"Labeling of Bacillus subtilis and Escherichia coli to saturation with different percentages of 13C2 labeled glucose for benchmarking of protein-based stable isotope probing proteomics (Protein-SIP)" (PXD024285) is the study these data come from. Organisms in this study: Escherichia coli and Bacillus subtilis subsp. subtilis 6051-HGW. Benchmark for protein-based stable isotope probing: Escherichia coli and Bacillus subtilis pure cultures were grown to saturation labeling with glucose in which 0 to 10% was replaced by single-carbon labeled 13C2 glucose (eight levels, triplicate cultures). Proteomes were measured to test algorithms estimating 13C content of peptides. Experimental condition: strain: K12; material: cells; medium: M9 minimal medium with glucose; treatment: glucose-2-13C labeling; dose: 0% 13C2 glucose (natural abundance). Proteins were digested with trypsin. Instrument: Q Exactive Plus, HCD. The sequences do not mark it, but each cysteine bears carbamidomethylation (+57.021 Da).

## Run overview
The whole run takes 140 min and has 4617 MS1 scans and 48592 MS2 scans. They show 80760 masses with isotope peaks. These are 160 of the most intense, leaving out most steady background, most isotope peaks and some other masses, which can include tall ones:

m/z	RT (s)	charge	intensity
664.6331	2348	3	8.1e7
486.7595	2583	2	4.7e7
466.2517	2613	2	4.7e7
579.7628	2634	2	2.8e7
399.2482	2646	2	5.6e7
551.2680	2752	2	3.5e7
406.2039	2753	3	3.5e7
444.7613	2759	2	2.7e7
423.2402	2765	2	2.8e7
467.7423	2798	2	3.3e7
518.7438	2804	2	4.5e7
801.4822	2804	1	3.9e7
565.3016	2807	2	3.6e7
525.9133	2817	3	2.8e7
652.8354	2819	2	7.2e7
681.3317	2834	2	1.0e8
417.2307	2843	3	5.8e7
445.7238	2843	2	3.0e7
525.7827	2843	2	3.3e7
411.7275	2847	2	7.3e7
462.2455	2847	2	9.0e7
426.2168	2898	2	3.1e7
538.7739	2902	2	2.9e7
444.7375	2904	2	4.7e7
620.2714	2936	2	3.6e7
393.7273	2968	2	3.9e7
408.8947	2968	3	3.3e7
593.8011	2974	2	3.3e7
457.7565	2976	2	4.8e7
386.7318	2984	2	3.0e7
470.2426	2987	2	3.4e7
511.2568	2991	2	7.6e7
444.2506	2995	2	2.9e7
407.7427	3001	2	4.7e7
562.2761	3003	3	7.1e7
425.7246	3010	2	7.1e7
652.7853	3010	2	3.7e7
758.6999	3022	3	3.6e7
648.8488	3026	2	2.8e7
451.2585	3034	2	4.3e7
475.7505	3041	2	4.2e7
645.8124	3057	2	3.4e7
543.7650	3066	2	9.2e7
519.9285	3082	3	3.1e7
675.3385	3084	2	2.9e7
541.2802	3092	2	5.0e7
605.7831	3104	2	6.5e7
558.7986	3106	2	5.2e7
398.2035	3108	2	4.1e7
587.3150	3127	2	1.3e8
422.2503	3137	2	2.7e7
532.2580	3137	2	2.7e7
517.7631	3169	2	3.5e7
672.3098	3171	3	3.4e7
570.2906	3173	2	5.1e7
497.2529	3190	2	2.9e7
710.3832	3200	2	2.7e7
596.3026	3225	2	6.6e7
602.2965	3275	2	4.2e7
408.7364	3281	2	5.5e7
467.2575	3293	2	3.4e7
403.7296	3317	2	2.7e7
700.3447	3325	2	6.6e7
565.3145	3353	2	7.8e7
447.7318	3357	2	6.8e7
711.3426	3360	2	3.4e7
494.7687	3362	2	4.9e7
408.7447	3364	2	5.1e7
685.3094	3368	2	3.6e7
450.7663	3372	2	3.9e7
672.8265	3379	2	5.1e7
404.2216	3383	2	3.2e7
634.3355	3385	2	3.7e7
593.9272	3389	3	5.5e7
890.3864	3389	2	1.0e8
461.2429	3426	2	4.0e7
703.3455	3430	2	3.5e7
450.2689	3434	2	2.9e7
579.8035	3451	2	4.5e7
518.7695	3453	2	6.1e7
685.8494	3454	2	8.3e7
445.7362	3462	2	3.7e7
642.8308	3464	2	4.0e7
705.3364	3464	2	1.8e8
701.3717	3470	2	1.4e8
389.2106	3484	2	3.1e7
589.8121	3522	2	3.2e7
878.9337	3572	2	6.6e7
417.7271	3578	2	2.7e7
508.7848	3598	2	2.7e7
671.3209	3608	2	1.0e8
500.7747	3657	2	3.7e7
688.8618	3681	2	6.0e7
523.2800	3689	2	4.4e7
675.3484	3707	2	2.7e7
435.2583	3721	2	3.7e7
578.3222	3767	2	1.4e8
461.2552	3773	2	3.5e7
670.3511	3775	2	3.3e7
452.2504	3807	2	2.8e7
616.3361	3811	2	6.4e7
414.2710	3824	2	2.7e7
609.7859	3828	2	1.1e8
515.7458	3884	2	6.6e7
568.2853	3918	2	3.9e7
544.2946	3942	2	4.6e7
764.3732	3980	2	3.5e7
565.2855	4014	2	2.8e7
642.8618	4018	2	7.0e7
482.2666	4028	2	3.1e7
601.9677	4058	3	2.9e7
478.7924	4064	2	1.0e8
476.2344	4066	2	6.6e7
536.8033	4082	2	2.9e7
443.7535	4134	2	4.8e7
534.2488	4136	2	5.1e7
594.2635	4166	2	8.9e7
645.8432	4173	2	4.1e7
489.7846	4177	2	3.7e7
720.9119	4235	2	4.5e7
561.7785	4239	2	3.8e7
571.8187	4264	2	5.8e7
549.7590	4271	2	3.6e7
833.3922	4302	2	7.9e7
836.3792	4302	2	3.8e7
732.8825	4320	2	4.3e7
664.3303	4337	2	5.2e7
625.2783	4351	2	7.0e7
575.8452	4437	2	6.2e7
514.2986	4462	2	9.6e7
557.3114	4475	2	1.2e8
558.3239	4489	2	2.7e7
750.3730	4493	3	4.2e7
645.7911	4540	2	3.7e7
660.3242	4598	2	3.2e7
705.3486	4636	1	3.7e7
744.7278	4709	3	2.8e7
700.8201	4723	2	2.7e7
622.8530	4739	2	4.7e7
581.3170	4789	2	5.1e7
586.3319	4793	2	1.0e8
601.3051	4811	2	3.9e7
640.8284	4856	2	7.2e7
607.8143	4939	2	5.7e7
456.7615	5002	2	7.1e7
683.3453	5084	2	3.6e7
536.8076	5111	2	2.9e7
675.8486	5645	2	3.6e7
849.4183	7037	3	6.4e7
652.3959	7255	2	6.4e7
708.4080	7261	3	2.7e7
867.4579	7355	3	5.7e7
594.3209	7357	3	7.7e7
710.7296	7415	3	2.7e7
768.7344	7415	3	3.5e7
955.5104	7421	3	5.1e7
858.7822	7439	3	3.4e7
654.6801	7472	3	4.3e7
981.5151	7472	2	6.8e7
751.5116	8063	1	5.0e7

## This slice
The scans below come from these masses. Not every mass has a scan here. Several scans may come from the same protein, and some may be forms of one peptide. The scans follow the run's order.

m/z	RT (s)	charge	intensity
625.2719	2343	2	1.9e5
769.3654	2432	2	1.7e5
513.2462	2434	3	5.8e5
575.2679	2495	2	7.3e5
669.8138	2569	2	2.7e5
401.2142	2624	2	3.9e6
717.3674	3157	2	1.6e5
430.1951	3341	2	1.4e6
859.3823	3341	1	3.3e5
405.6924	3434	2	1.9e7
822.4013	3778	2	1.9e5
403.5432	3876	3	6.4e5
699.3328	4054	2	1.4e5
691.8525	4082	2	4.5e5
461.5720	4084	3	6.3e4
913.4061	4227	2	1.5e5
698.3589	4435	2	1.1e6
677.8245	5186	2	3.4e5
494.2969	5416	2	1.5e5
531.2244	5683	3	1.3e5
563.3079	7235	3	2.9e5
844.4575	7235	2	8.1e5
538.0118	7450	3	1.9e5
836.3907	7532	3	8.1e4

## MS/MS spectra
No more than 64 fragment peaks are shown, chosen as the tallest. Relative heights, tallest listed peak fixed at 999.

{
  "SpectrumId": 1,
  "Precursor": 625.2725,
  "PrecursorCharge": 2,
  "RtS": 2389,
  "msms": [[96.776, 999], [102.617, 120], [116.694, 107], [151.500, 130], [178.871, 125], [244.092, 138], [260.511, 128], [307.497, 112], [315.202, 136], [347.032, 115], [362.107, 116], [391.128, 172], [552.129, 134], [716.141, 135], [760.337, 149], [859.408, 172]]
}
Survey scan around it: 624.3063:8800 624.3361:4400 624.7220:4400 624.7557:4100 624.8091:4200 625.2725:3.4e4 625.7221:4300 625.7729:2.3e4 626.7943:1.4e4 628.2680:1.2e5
What it could be:
  DAGM(+15.99)VNSDEPAK | 90%
From: Leucine--tRNA ligase (leuS, P07813)
Ion assignments:
- 315.202: y3
- 760.337: y7
- 859.408: y8
- 244.092: b3
- 391.128: b4

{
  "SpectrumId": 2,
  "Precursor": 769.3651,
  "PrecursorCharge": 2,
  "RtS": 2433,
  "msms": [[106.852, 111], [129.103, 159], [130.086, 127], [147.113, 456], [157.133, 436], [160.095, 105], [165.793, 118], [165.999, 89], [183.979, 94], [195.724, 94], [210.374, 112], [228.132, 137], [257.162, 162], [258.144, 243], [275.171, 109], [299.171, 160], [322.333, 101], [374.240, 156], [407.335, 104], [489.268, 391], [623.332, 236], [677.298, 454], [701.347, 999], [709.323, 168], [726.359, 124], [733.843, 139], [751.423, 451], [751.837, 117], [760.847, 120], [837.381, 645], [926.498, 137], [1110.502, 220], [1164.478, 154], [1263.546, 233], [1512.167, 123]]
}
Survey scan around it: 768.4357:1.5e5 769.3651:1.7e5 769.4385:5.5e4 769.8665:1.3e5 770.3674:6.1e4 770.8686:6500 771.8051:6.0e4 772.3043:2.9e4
What it could be:
  ALNEGSHQPDDVQK | 99%
From: Cell division protein ZapE (zapE, P64613)
Ion assignments:
- 147.113: y1
- 275.171: y2
- 374.240: y3
- 489.268: y4
- 701.347: y6
- 1110.502: y10
- 677.298: y12^2
- 733.843: y13^2
- 299.171: b3
- 709.323: b7
- 837.381: b8
- 1164.478: b11
- 1263.546: b12
- 129.103: y1-H2O
- 130.086: y1-NH3
- 257.162: y2-H2O
- 258.144: y2-NH3
- 157.133: a2
- 760.847: precursor-NH3^2
- 228.132: LN internal

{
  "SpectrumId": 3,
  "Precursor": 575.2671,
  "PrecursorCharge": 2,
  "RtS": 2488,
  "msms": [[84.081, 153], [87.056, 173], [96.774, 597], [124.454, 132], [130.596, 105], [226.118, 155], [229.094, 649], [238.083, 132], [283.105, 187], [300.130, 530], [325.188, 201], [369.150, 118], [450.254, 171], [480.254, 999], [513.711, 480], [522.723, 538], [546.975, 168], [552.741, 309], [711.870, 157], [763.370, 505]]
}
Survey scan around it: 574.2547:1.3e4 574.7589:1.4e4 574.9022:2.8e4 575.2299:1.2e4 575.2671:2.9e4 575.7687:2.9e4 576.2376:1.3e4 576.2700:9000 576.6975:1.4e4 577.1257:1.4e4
What it could be:
  NNASPADPQVH | 90%
From: 33 kDa chaperonin (hslO, P0A6Y7)
Ion assignments:
- 480.254: y4
- 763.370: y7
- 229.094: b2
- 300.130: b3
- 283.105: b3-NH3
- 369.150: b4-H2O
- 87.056: a1
- 226.118: PQ internal
- 325.188: PQV internal

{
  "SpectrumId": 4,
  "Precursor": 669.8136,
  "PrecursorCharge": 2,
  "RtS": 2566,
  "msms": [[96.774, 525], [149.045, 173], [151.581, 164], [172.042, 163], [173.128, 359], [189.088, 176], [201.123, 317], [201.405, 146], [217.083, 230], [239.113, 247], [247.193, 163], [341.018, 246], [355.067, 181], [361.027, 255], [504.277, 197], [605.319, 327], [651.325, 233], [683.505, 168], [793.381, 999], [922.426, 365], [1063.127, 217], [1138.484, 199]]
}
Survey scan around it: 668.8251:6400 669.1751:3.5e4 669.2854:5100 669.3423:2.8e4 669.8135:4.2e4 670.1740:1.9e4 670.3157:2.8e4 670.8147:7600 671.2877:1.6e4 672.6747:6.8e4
What it could be:
  ISSEEGMTTQQK | 90%
From: Protein FlxA (flxA, P77609)
Ion assignments:
- 504.277: y4
- 605.319: y5
- 793.381: y7
- 922.426: y8
- 1138.484: y10
- 201.123: b2
- 173.128: a2
- 189.088: SE-CO internal
- 217.083: SE internal

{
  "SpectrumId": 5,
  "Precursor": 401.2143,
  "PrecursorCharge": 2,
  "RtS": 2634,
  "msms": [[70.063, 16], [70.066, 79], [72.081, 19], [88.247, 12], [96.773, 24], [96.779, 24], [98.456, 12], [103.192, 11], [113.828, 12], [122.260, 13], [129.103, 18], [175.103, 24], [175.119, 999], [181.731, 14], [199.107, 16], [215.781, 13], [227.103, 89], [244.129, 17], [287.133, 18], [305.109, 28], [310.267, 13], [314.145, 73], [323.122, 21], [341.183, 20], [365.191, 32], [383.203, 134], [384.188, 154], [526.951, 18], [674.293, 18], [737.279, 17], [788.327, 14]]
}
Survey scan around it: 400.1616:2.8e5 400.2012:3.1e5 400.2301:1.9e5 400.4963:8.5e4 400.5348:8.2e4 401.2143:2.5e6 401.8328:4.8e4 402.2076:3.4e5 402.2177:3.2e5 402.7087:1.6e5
What it could be: none found

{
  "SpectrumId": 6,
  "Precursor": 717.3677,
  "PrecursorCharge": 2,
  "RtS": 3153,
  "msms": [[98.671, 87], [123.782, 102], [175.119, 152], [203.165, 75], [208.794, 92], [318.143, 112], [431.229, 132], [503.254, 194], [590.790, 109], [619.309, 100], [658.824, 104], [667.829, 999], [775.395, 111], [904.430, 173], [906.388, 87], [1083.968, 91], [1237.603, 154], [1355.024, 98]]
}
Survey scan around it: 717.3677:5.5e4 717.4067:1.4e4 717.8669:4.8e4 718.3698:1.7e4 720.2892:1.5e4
What it could be: unassigned

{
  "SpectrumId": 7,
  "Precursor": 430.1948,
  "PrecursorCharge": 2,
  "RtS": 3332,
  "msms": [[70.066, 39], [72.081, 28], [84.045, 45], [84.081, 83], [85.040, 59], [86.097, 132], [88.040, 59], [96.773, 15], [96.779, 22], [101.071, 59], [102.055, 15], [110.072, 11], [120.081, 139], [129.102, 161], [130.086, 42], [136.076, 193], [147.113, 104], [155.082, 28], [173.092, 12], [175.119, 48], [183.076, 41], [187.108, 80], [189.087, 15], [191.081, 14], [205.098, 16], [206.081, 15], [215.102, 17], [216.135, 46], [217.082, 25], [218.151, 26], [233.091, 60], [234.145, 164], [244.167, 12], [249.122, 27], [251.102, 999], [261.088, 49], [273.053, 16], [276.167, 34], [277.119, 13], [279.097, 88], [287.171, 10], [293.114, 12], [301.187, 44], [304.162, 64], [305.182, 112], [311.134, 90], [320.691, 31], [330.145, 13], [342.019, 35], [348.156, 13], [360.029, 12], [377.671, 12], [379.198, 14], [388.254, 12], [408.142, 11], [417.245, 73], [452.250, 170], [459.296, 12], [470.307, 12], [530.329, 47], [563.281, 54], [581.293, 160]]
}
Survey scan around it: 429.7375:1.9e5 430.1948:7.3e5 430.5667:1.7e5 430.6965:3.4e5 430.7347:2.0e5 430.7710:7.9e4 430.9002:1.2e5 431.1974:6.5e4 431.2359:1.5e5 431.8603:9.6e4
What it could be:
  DYEFASK | 99%
From: Leucine--tRNA ligase (leuS, P07813)
Ion assignments:
- 147.113: y1
- 234.145: y2
- 305.182: y3
- 452.250: y4
- 581.293: y5
- 279.097: b2
- 408.142: b3
- 129.102: y1-H2O
- 130.086: y1-NH3
- 216.135: y2-H2O
- 287.171: y3-H2O
- 563.281: y5-H2O
- 261.088: b2-H2O
- 88.040: a1
- 251.102: a2
- 249.122: EF-CO internal
- 277.119: EF internal
- 293.114: YE internal
- 330.145: EFA-H2O internal
- 348.156: EFA internal
- 84.045: imm. E-H2O
- 84.081: imm. K-NH3
- 102.055: imm. E
- 120.081: imm. F
- 136.076: imm. Y

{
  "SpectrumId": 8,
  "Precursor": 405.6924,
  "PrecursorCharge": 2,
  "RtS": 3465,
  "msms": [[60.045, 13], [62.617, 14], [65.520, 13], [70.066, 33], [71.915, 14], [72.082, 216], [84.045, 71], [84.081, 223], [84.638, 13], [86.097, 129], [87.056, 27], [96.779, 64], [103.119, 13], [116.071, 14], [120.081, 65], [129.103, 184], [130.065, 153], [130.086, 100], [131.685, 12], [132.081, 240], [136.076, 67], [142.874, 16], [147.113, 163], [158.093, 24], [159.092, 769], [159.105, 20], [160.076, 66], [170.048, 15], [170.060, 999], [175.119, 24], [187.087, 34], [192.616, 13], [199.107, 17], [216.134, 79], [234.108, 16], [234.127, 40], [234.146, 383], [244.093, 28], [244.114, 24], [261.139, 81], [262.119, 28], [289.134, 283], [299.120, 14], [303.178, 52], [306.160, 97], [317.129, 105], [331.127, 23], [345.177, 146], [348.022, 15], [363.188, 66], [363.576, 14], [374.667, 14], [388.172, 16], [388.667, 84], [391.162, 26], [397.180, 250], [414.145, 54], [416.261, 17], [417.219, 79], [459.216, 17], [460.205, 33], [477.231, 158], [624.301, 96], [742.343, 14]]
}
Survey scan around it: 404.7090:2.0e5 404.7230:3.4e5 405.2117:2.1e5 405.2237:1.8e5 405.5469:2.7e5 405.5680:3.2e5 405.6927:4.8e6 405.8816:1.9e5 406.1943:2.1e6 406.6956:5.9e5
What it could be:
  WFDSAGK | 25%
  anything else | 75%
Ion assignments:
- 147.113: y1
- 477.231: y5
- 624.301: y6
- 129.103: y1-H2O
- 130.086: y1-NH3
- 345.177: y4-NH3
- 459.216: y5-H2O
- 460.205: y5-NH3
- 306.160: a2
- 397.180: precursor-NH3^2
- 331.127: DSAG internal
- 60.045: imm. S
- 84.081: imm. K-NH3
- 120.081: imm. F
- 159.092: imm. W

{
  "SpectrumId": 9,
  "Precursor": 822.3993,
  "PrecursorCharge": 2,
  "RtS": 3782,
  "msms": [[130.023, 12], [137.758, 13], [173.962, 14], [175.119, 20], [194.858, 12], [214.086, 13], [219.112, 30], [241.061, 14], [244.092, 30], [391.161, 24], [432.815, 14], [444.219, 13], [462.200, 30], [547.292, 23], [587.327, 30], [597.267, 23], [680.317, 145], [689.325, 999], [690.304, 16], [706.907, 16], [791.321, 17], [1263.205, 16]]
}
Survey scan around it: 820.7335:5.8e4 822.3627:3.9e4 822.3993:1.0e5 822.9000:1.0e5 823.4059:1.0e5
What it could be: no reliable match

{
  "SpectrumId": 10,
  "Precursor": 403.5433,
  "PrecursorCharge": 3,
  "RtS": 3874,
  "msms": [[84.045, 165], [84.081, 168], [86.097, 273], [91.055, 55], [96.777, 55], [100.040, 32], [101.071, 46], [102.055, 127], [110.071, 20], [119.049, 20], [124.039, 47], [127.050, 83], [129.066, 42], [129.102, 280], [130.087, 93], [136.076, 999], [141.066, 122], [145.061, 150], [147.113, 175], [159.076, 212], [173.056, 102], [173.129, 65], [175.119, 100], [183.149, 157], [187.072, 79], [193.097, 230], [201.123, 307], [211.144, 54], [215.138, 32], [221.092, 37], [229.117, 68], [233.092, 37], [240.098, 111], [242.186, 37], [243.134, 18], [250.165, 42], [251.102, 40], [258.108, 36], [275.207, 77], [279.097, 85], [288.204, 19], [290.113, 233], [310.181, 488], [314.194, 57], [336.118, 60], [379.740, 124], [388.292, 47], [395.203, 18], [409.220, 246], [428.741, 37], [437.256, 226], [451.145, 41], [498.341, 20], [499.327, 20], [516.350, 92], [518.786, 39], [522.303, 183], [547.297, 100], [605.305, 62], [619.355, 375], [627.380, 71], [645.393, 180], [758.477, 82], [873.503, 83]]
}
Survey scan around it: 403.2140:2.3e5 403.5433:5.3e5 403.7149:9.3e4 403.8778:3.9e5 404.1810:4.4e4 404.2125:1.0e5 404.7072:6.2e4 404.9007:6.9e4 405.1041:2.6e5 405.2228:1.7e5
What it could be:
  N(+0.98)GYDLEQLKK | 99%
From: Imidazole glycerol phosphate synthase subunit HisF (hisF, P60665)
Ion assignments:
- 147.113: y1
- 275.207: y2
- 388.292: y3
- 516.350: y4
- 645.393: y5
- 758.477: y6
- 379.740: y6^2
- 873.503: y7
- 437.256: y7^2
- 518.786: y8^2
- 547.297: y9^2
- 173.056: b2
- 336.118: b3
- 451.145: b4
- 129.102: y1-H2O
- 130.087: y1-NH3
- 498.341: y4-H2O
- 499.327: y4-NH3
- 250.165: y4-NH3^2
- 627.380: y5-H2O
- 314.194: y5-H2O^2
- 428.741: y7-NH3^2
- 145.061: a2
- 193.097: GY-CO internal
- 201.123: DL-CO internal
- 215.138: LE-CO internal
- 221.092: GY internal
- 229.117: DL internal
- 240.098: EQ-H2O internal
- 242.186: LK internal
- 243.134: LE internal
- 251.102: YD-CO internal
- 258.108: EQ internal
- 279.097: YD internal
- 84.045: imm. E-H2O
- 84.081: imm. K-NH3
- 86.097: imm. L/I
- 101.071: imm. Q
- 102.055: imm. E
- 136.076: imm. Y

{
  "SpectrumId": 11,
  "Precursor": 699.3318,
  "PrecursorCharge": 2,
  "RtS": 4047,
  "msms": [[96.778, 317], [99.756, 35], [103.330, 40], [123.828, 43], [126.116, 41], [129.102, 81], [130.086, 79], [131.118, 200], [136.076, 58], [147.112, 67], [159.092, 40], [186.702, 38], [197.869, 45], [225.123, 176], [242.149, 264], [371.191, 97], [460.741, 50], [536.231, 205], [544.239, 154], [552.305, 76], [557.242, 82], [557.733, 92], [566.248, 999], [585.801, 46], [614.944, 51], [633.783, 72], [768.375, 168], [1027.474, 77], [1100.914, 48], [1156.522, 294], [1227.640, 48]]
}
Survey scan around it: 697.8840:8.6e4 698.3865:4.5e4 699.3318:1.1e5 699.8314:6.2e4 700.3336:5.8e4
What it could be:
  LQEMQSEEYLK | 99%
From: Cell division protein ZapE (zapE, P64613)
Ion assignments:
- 147.112: y1
- 552.305: y4
- 768.375: y6
- 1027.474: y8
- 1156.522: y9
- 242.149: b2
- 371.191: b3
- 129.102: y1-H2O
- 130.086: y1-NH3
- 633.783: y10-H2O^2
- 225.123: b2-NH3
- 136.076: imm. Y

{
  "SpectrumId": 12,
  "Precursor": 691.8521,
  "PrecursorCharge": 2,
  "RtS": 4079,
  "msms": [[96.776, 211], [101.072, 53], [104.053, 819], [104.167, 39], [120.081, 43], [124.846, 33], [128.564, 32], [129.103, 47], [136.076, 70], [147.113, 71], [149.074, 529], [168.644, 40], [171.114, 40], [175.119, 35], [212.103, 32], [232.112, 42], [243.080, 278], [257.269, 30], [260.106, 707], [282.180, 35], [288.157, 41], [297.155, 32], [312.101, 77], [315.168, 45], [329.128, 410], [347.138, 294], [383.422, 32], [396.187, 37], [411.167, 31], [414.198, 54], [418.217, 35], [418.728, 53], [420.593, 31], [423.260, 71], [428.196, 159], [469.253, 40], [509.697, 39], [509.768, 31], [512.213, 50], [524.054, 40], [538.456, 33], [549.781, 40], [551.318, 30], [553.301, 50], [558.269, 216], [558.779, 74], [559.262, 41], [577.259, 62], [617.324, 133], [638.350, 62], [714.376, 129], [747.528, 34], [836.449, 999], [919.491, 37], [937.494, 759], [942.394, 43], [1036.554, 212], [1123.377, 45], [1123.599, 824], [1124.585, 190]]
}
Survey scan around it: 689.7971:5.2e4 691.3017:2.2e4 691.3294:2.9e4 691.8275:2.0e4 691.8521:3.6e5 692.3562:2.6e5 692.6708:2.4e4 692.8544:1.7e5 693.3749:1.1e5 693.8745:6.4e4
What it could be:
  MQSVTPTSQYLK | 99%
From: Cell division protein ZapE (zapE, P64613)
Ion assignments:
- 147.113: y1
- 423.260: y3
- 551.318: y4
- 638.350: y5
- 836.449: y7
- 418.728: y7^2
- 937.494: y8
- 469.253: y8^2
- 1123.599: y10
- 260.106: b2
- 347.138: b3
- 129.103: y1-H2O
- 919.491: y8-H2O
- 553.301: y10-H2O^2
- 617.324: y11-H2O^2
- 243.080: b2-NH3
- 329.128: b3-H2O
- 428.196: b4-H2O
- 232.112: a2
- 288.157: SVT internal
- 297.155: QSV-H2O internal
- 315.168: QSV internal
- 414.198: PTSQ internal
- 577.259: PTSQY internal
- 101.072: imm. Q
- 104.053: imm. M
- 136.076: imm. Y

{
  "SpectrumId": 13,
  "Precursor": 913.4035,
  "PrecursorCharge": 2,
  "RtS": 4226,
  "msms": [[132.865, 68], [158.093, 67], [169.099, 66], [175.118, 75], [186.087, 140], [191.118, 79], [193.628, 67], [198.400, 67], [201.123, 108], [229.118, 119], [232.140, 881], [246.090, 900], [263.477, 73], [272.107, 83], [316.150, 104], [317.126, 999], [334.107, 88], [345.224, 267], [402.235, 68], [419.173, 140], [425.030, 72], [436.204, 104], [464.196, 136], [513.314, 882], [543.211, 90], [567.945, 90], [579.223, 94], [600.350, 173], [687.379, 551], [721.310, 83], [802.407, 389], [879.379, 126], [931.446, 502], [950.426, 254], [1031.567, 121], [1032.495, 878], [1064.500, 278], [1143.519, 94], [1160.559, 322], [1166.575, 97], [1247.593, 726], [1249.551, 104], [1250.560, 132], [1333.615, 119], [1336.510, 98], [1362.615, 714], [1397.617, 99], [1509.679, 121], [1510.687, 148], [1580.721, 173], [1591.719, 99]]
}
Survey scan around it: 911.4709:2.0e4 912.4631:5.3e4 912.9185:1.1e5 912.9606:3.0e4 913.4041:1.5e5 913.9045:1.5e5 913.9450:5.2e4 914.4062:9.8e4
What it could be: no confident match

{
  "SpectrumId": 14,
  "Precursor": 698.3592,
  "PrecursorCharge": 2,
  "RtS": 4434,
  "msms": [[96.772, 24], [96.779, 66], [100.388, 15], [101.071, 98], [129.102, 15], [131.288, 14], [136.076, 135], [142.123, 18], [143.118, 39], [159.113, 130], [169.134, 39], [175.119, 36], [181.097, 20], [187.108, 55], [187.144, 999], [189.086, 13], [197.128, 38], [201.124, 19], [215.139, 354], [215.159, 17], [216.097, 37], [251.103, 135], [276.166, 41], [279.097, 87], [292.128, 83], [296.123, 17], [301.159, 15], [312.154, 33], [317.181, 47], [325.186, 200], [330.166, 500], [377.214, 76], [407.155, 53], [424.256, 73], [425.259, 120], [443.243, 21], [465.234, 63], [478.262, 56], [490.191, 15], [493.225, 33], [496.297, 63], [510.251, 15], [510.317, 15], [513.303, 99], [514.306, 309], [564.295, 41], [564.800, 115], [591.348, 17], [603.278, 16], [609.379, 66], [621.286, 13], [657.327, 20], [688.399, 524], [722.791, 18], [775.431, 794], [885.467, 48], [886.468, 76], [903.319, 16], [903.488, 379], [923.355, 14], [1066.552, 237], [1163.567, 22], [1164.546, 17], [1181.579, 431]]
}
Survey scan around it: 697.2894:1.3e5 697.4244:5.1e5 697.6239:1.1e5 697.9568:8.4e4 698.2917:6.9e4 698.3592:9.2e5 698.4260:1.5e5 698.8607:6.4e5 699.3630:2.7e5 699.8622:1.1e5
What it could be:
  TLDYQSPLTTTR | 99%
From: UPF0246 protein YaaA (yaaA, Q8XA76)
Ion assignments:
- 175.119: y1
- 276.166: y2
- 377.214: y3
- 478.262: y4
- 591.348: y5
- 688.399: y6
- 775.431: y7
- 903.488: y8
- 1066.552: y9
- 1181.579: y10
- 215.139: b2
- 330.166: b3
- 493.225: b4
- 621.286: b5
- 886.468: y8-NH3
- 443.243: y8-H2O^2
- 1163.567: y10-H2O
- 1164.546: y10-NH3
- 197.128: b2-H2O
- 312.154: b3-H2O
- 603.278: b5-H2O
- 187.144: a2
- 465.234: a4
- 216.097: QS internal
- 251.103: DY-CO internal
- 279.097: DY internal
- 292.128: YQ internal
- 407.155: DYQ internal
- 101.071: imm. Q
- 136.076: imm. Y

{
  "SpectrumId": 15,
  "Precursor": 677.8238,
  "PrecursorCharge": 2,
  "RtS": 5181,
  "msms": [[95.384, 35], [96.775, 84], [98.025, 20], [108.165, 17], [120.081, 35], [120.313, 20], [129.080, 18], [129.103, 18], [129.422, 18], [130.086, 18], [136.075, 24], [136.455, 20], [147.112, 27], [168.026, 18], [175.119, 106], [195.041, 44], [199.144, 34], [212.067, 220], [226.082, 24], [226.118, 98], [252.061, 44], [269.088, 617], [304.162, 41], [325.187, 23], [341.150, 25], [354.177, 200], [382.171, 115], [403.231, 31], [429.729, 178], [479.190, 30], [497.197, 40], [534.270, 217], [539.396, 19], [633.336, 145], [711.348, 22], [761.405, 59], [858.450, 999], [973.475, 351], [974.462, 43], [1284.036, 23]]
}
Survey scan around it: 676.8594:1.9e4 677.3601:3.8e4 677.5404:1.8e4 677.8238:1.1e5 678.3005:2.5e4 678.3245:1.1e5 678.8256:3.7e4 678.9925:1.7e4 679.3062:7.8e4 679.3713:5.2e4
What it could be:
  N(-17.03)NGIDPQVMVER | 40%
  NN(-17.03)GIDPQVMVER | 35%
  anything else | 25%
Positional isomers that this scan does not fully resolve.
From: Leucine--tRNA ligase (leuS, P07813), if the peptide is right
Ion assignments, assuming the first:
- 175.119: y1
- 304.162: y2
- 403.231: y3
- 534.270: y4
- 633.336: y5
- 761.405: y6
- 858.450: y7
- 429.729: y7^2
- 973.475: y8
- 212.067: b2
- 269.088: b3
- 382.171: b4
- 497.197: b5
- 195.041: b2-NH3
- 252.061: b3-NH3
- 479.190: b5-H2O
- 354.177: a4
- 226.118: PQ internal
- 325.187: PQV internal

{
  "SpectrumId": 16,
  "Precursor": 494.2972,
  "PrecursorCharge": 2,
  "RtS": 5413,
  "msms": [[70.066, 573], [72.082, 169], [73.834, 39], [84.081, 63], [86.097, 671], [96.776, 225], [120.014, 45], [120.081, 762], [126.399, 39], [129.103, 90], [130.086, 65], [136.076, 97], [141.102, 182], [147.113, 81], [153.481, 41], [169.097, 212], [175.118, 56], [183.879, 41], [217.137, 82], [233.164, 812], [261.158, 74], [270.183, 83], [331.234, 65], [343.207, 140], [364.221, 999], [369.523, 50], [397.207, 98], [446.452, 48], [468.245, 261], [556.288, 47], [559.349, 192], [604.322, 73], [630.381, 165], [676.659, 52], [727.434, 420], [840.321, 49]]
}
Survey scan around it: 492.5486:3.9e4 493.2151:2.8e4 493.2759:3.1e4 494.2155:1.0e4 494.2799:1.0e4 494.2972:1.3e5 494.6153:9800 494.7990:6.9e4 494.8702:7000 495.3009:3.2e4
What it could be:
  FLPAIDAIK | 99%
From: Cell division protein ZapE (zapE, P64613)
Ion assignments:
- 147.113: y1
- 331.234: y3
- 559.349: y5
- 630.381: y6
- 727.434: y7
- 364.221: y7^2
- 261.158: b2
- 129.103: y1-H2O
- 130.086: y1-NH3
- 233.164: a2
- 141.102: PA-CO internal
- 169.097: PA internal
- 397.207: PAID internal
- 468.245: PAIDA internal
- 70.066: imm. P
- 84.081: imm. K-NH3
- 86.097: imm. L/I
- 120.081: imm. F

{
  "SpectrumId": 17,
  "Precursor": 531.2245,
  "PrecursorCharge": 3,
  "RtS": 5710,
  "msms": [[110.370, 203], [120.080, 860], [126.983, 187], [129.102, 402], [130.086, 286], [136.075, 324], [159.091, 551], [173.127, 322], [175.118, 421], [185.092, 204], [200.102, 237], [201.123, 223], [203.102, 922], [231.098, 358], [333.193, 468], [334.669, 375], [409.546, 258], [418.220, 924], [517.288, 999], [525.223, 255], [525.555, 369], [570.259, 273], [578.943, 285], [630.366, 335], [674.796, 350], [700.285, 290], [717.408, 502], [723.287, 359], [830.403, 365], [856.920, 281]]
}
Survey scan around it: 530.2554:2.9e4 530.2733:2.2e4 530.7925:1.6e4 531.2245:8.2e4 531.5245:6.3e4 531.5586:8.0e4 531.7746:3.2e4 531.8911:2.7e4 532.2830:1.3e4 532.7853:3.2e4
What it could be: unknown

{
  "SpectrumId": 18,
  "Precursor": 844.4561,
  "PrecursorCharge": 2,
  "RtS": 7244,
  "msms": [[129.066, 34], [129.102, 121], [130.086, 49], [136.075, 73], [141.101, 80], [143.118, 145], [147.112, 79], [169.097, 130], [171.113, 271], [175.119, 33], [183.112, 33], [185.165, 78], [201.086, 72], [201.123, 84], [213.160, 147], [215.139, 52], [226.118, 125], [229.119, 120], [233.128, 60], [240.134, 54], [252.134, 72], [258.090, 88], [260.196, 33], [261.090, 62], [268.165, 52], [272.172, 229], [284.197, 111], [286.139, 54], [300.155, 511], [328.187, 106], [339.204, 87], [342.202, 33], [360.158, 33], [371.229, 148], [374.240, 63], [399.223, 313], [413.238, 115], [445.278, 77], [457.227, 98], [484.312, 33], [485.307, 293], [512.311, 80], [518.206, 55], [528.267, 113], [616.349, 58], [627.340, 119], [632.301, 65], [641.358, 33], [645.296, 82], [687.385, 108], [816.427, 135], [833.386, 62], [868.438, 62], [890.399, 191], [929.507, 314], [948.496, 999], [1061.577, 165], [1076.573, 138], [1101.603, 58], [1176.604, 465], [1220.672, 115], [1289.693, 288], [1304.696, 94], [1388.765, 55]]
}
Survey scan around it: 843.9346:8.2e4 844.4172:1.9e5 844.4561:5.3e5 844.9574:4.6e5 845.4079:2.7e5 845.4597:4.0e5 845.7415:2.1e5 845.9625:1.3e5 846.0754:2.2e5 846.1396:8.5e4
What it could be:
  VAEVIDIPFCVAGGIK | 99%
From: Imidazole glycerol phosphate synthase subunit HisF (hisF, P60665)
Ion assignments:
- 147.112: y1
- 260.196: y2
- 374.240: y4
- 445.278: y5
- 948.496: y9
- 1061.577: y10
- 1176.604: y11
- 1289.693: y12
- 1388.765: y13
- 171.113: b2
- 300.155: b3
- 399.223: b4
- 512.311: b5
- 627.340: b6
- 129.102: y1-H2O
- 130.086: y1-NH3
- 143.118: a2
- 371.229: a4
- 484.312: a5
- 129.066: AG internal
- 185.165: VI-CO internal
- 201.086: AE internal
- 201.123: EV-CO internal
- 213.160: VI internal
- 229.119: EV internal
- 328.187: VID internal
- 342.202: EVI internal
- 413.238: AEVI internal
- 457.227: EVID internal

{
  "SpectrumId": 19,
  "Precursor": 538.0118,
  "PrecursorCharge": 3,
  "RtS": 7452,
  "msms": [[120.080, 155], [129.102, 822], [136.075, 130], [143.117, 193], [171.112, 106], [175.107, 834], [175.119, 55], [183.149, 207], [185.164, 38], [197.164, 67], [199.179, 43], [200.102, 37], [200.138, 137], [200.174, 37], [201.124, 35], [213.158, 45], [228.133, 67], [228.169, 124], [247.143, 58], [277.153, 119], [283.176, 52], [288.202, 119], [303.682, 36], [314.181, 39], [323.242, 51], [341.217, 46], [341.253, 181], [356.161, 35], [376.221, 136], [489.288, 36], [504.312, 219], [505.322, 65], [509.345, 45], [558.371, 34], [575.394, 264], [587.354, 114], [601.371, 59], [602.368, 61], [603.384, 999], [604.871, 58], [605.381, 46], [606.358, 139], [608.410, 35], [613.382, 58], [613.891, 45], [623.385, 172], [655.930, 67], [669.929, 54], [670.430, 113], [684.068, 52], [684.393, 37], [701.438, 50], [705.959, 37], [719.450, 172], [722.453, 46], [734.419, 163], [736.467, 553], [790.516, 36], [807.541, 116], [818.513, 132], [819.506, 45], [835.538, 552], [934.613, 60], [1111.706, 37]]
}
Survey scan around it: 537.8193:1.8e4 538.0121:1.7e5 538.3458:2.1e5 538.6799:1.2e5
What it could be:
  KVIYVPGKLLNLVVG | 99%
From: Leucine--tRNA ligase (leuS, P07813)
Ion assignments:
- 175.107: y2
- 505.322: y10^2
- 228.169: b2
- 341.253: b3
- 504.312: b4
- 603.384: b5
- 1111.706: b10
- 613.382: b11^2
- 669.929: b12^2
- 719.450: b13^2
- 323.242: b3-H2O
- 604.871: b11-NH3^2
- 200.174: a2
- 283.176: PGK internal
- 341.217: LLN internal
- 376.221: VIY internal
- 509.345: PGKLL internal
- 623.385: PGKLLN internal
- 136.075: imm. Y

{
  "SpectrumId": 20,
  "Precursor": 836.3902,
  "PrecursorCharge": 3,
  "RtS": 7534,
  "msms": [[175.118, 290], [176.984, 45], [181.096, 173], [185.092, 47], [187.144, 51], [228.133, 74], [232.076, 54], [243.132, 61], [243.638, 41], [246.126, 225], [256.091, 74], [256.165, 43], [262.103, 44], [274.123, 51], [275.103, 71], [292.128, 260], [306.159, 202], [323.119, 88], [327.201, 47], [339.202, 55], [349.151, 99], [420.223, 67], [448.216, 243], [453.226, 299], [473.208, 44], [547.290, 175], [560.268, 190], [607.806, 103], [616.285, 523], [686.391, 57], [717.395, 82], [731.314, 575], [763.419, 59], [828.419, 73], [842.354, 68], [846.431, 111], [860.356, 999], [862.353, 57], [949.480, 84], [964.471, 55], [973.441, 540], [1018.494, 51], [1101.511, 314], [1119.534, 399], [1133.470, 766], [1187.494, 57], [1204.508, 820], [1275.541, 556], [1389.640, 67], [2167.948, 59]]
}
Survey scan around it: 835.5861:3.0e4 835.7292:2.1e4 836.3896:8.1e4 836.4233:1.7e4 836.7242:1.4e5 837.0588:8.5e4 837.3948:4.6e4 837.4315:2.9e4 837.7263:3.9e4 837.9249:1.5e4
What it could be:
  YQGVVGLEGDTLAACLEDYFMR | 99%
From: 33 kDa chaperonin (hslO, P0A6Y7)
Ion assignments:
- 175.118: y1
- 306.159: y2
- 453.226: y3
- 616.285: y4
- 731.314: y5
- 860.356: y6
- 973.441: y7
- 1133.470: y8
- 1204.508: y9
- 1275.541: y10
- 292.128: b2
- 349.151: b3
- 448.216: b4
- 547.290: b5
- 717.395: b7
- 846.431: b8
- 1018.494: b10
- 1119.534: b11
- 842.354: y6-H2O
- 1187.494: y9-NH3
- 275.103: b2-NH3
- 828.419: b8-H2O
- 1101.511: b11-H2O
- 420.223: a4
- 232.076: AC internal
- 243.132: LE internal
- 246.126: CL-CO internal
- 256.165: GVV internal
- 274.123: CL internal

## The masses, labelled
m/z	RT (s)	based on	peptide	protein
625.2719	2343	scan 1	DAGM(+15.99)VNSDEPAK	leuS
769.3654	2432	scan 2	ALNEGSHQPDDVQK	zapE
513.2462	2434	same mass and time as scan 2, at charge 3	ALNEGSHQPDDVQK	zapE
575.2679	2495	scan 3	NNASPADPQVH	hslO
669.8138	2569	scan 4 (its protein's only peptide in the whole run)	ISSEEGMTTQQK	flxA (rests on one peptide)
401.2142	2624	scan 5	unknown	-
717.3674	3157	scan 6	unknown	-
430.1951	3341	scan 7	DYEFASK	leuS
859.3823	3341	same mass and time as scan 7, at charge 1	DYEFASK	leuS
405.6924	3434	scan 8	WFDSAGK (only a guess)	-
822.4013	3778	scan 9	unknown	-
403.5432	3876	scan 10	N(+0.98)GYDLEQLKK	hisF
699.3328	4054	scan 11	LQEMQSEEYLK	zapE
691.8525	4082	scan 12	MQSVTPTSQYLK	zapE
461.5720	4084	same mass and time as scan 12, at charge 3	MQSVTPTSQYLK	zapE
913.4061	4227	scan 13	unknown	-
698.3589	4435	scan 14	TLDYQSPLTTTR	yaaA
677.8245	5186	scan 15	N(-17.03)NGIDPQVMVER (only a guess)	leuS, if the peptide is right
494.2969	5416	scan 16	FLPAIDAIK	zapE
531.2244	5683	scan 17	unknown	-
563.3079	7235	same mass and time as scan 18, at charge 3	VAEVIDIPFCVAGGIK	hisF
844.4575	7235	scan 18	VAEVIDIPFCVAGGIK	hisF
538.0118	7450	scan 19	KVIYVPGKLLNLVVG	leuS
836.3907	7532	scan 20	YQGVVGLEGDTLAACLEDYFMR	hslO

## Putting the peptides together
- Scans 1, 7 and 19: 3 peptides of Leucine--tRNA ligase (leuS, P07813). These scans cover residues 345-351, 550-561 and 846-860 of its 860 residues. Scan 15 may belong here too.
- Scans 2, 11, 12 and 16: 4 peptides of Cell division protein ZapE (zapE, P64613). These scans cover residues 1-26, 191-199 and 359-369 of its 375 residues.
- Scans 3 and 20: 2 peptides of 33 kDa chaperonin (hslO, P0A6Y7). These scans cover residues 125-146 and 282-292 of its 292 residues.
- Scans 10 and 18: 2 peptides of Imidazole glycerol phosphate synthase subunit HisF (hisF, P60665). These scans cover residues 69-84 and 186-195 of its 258 residues.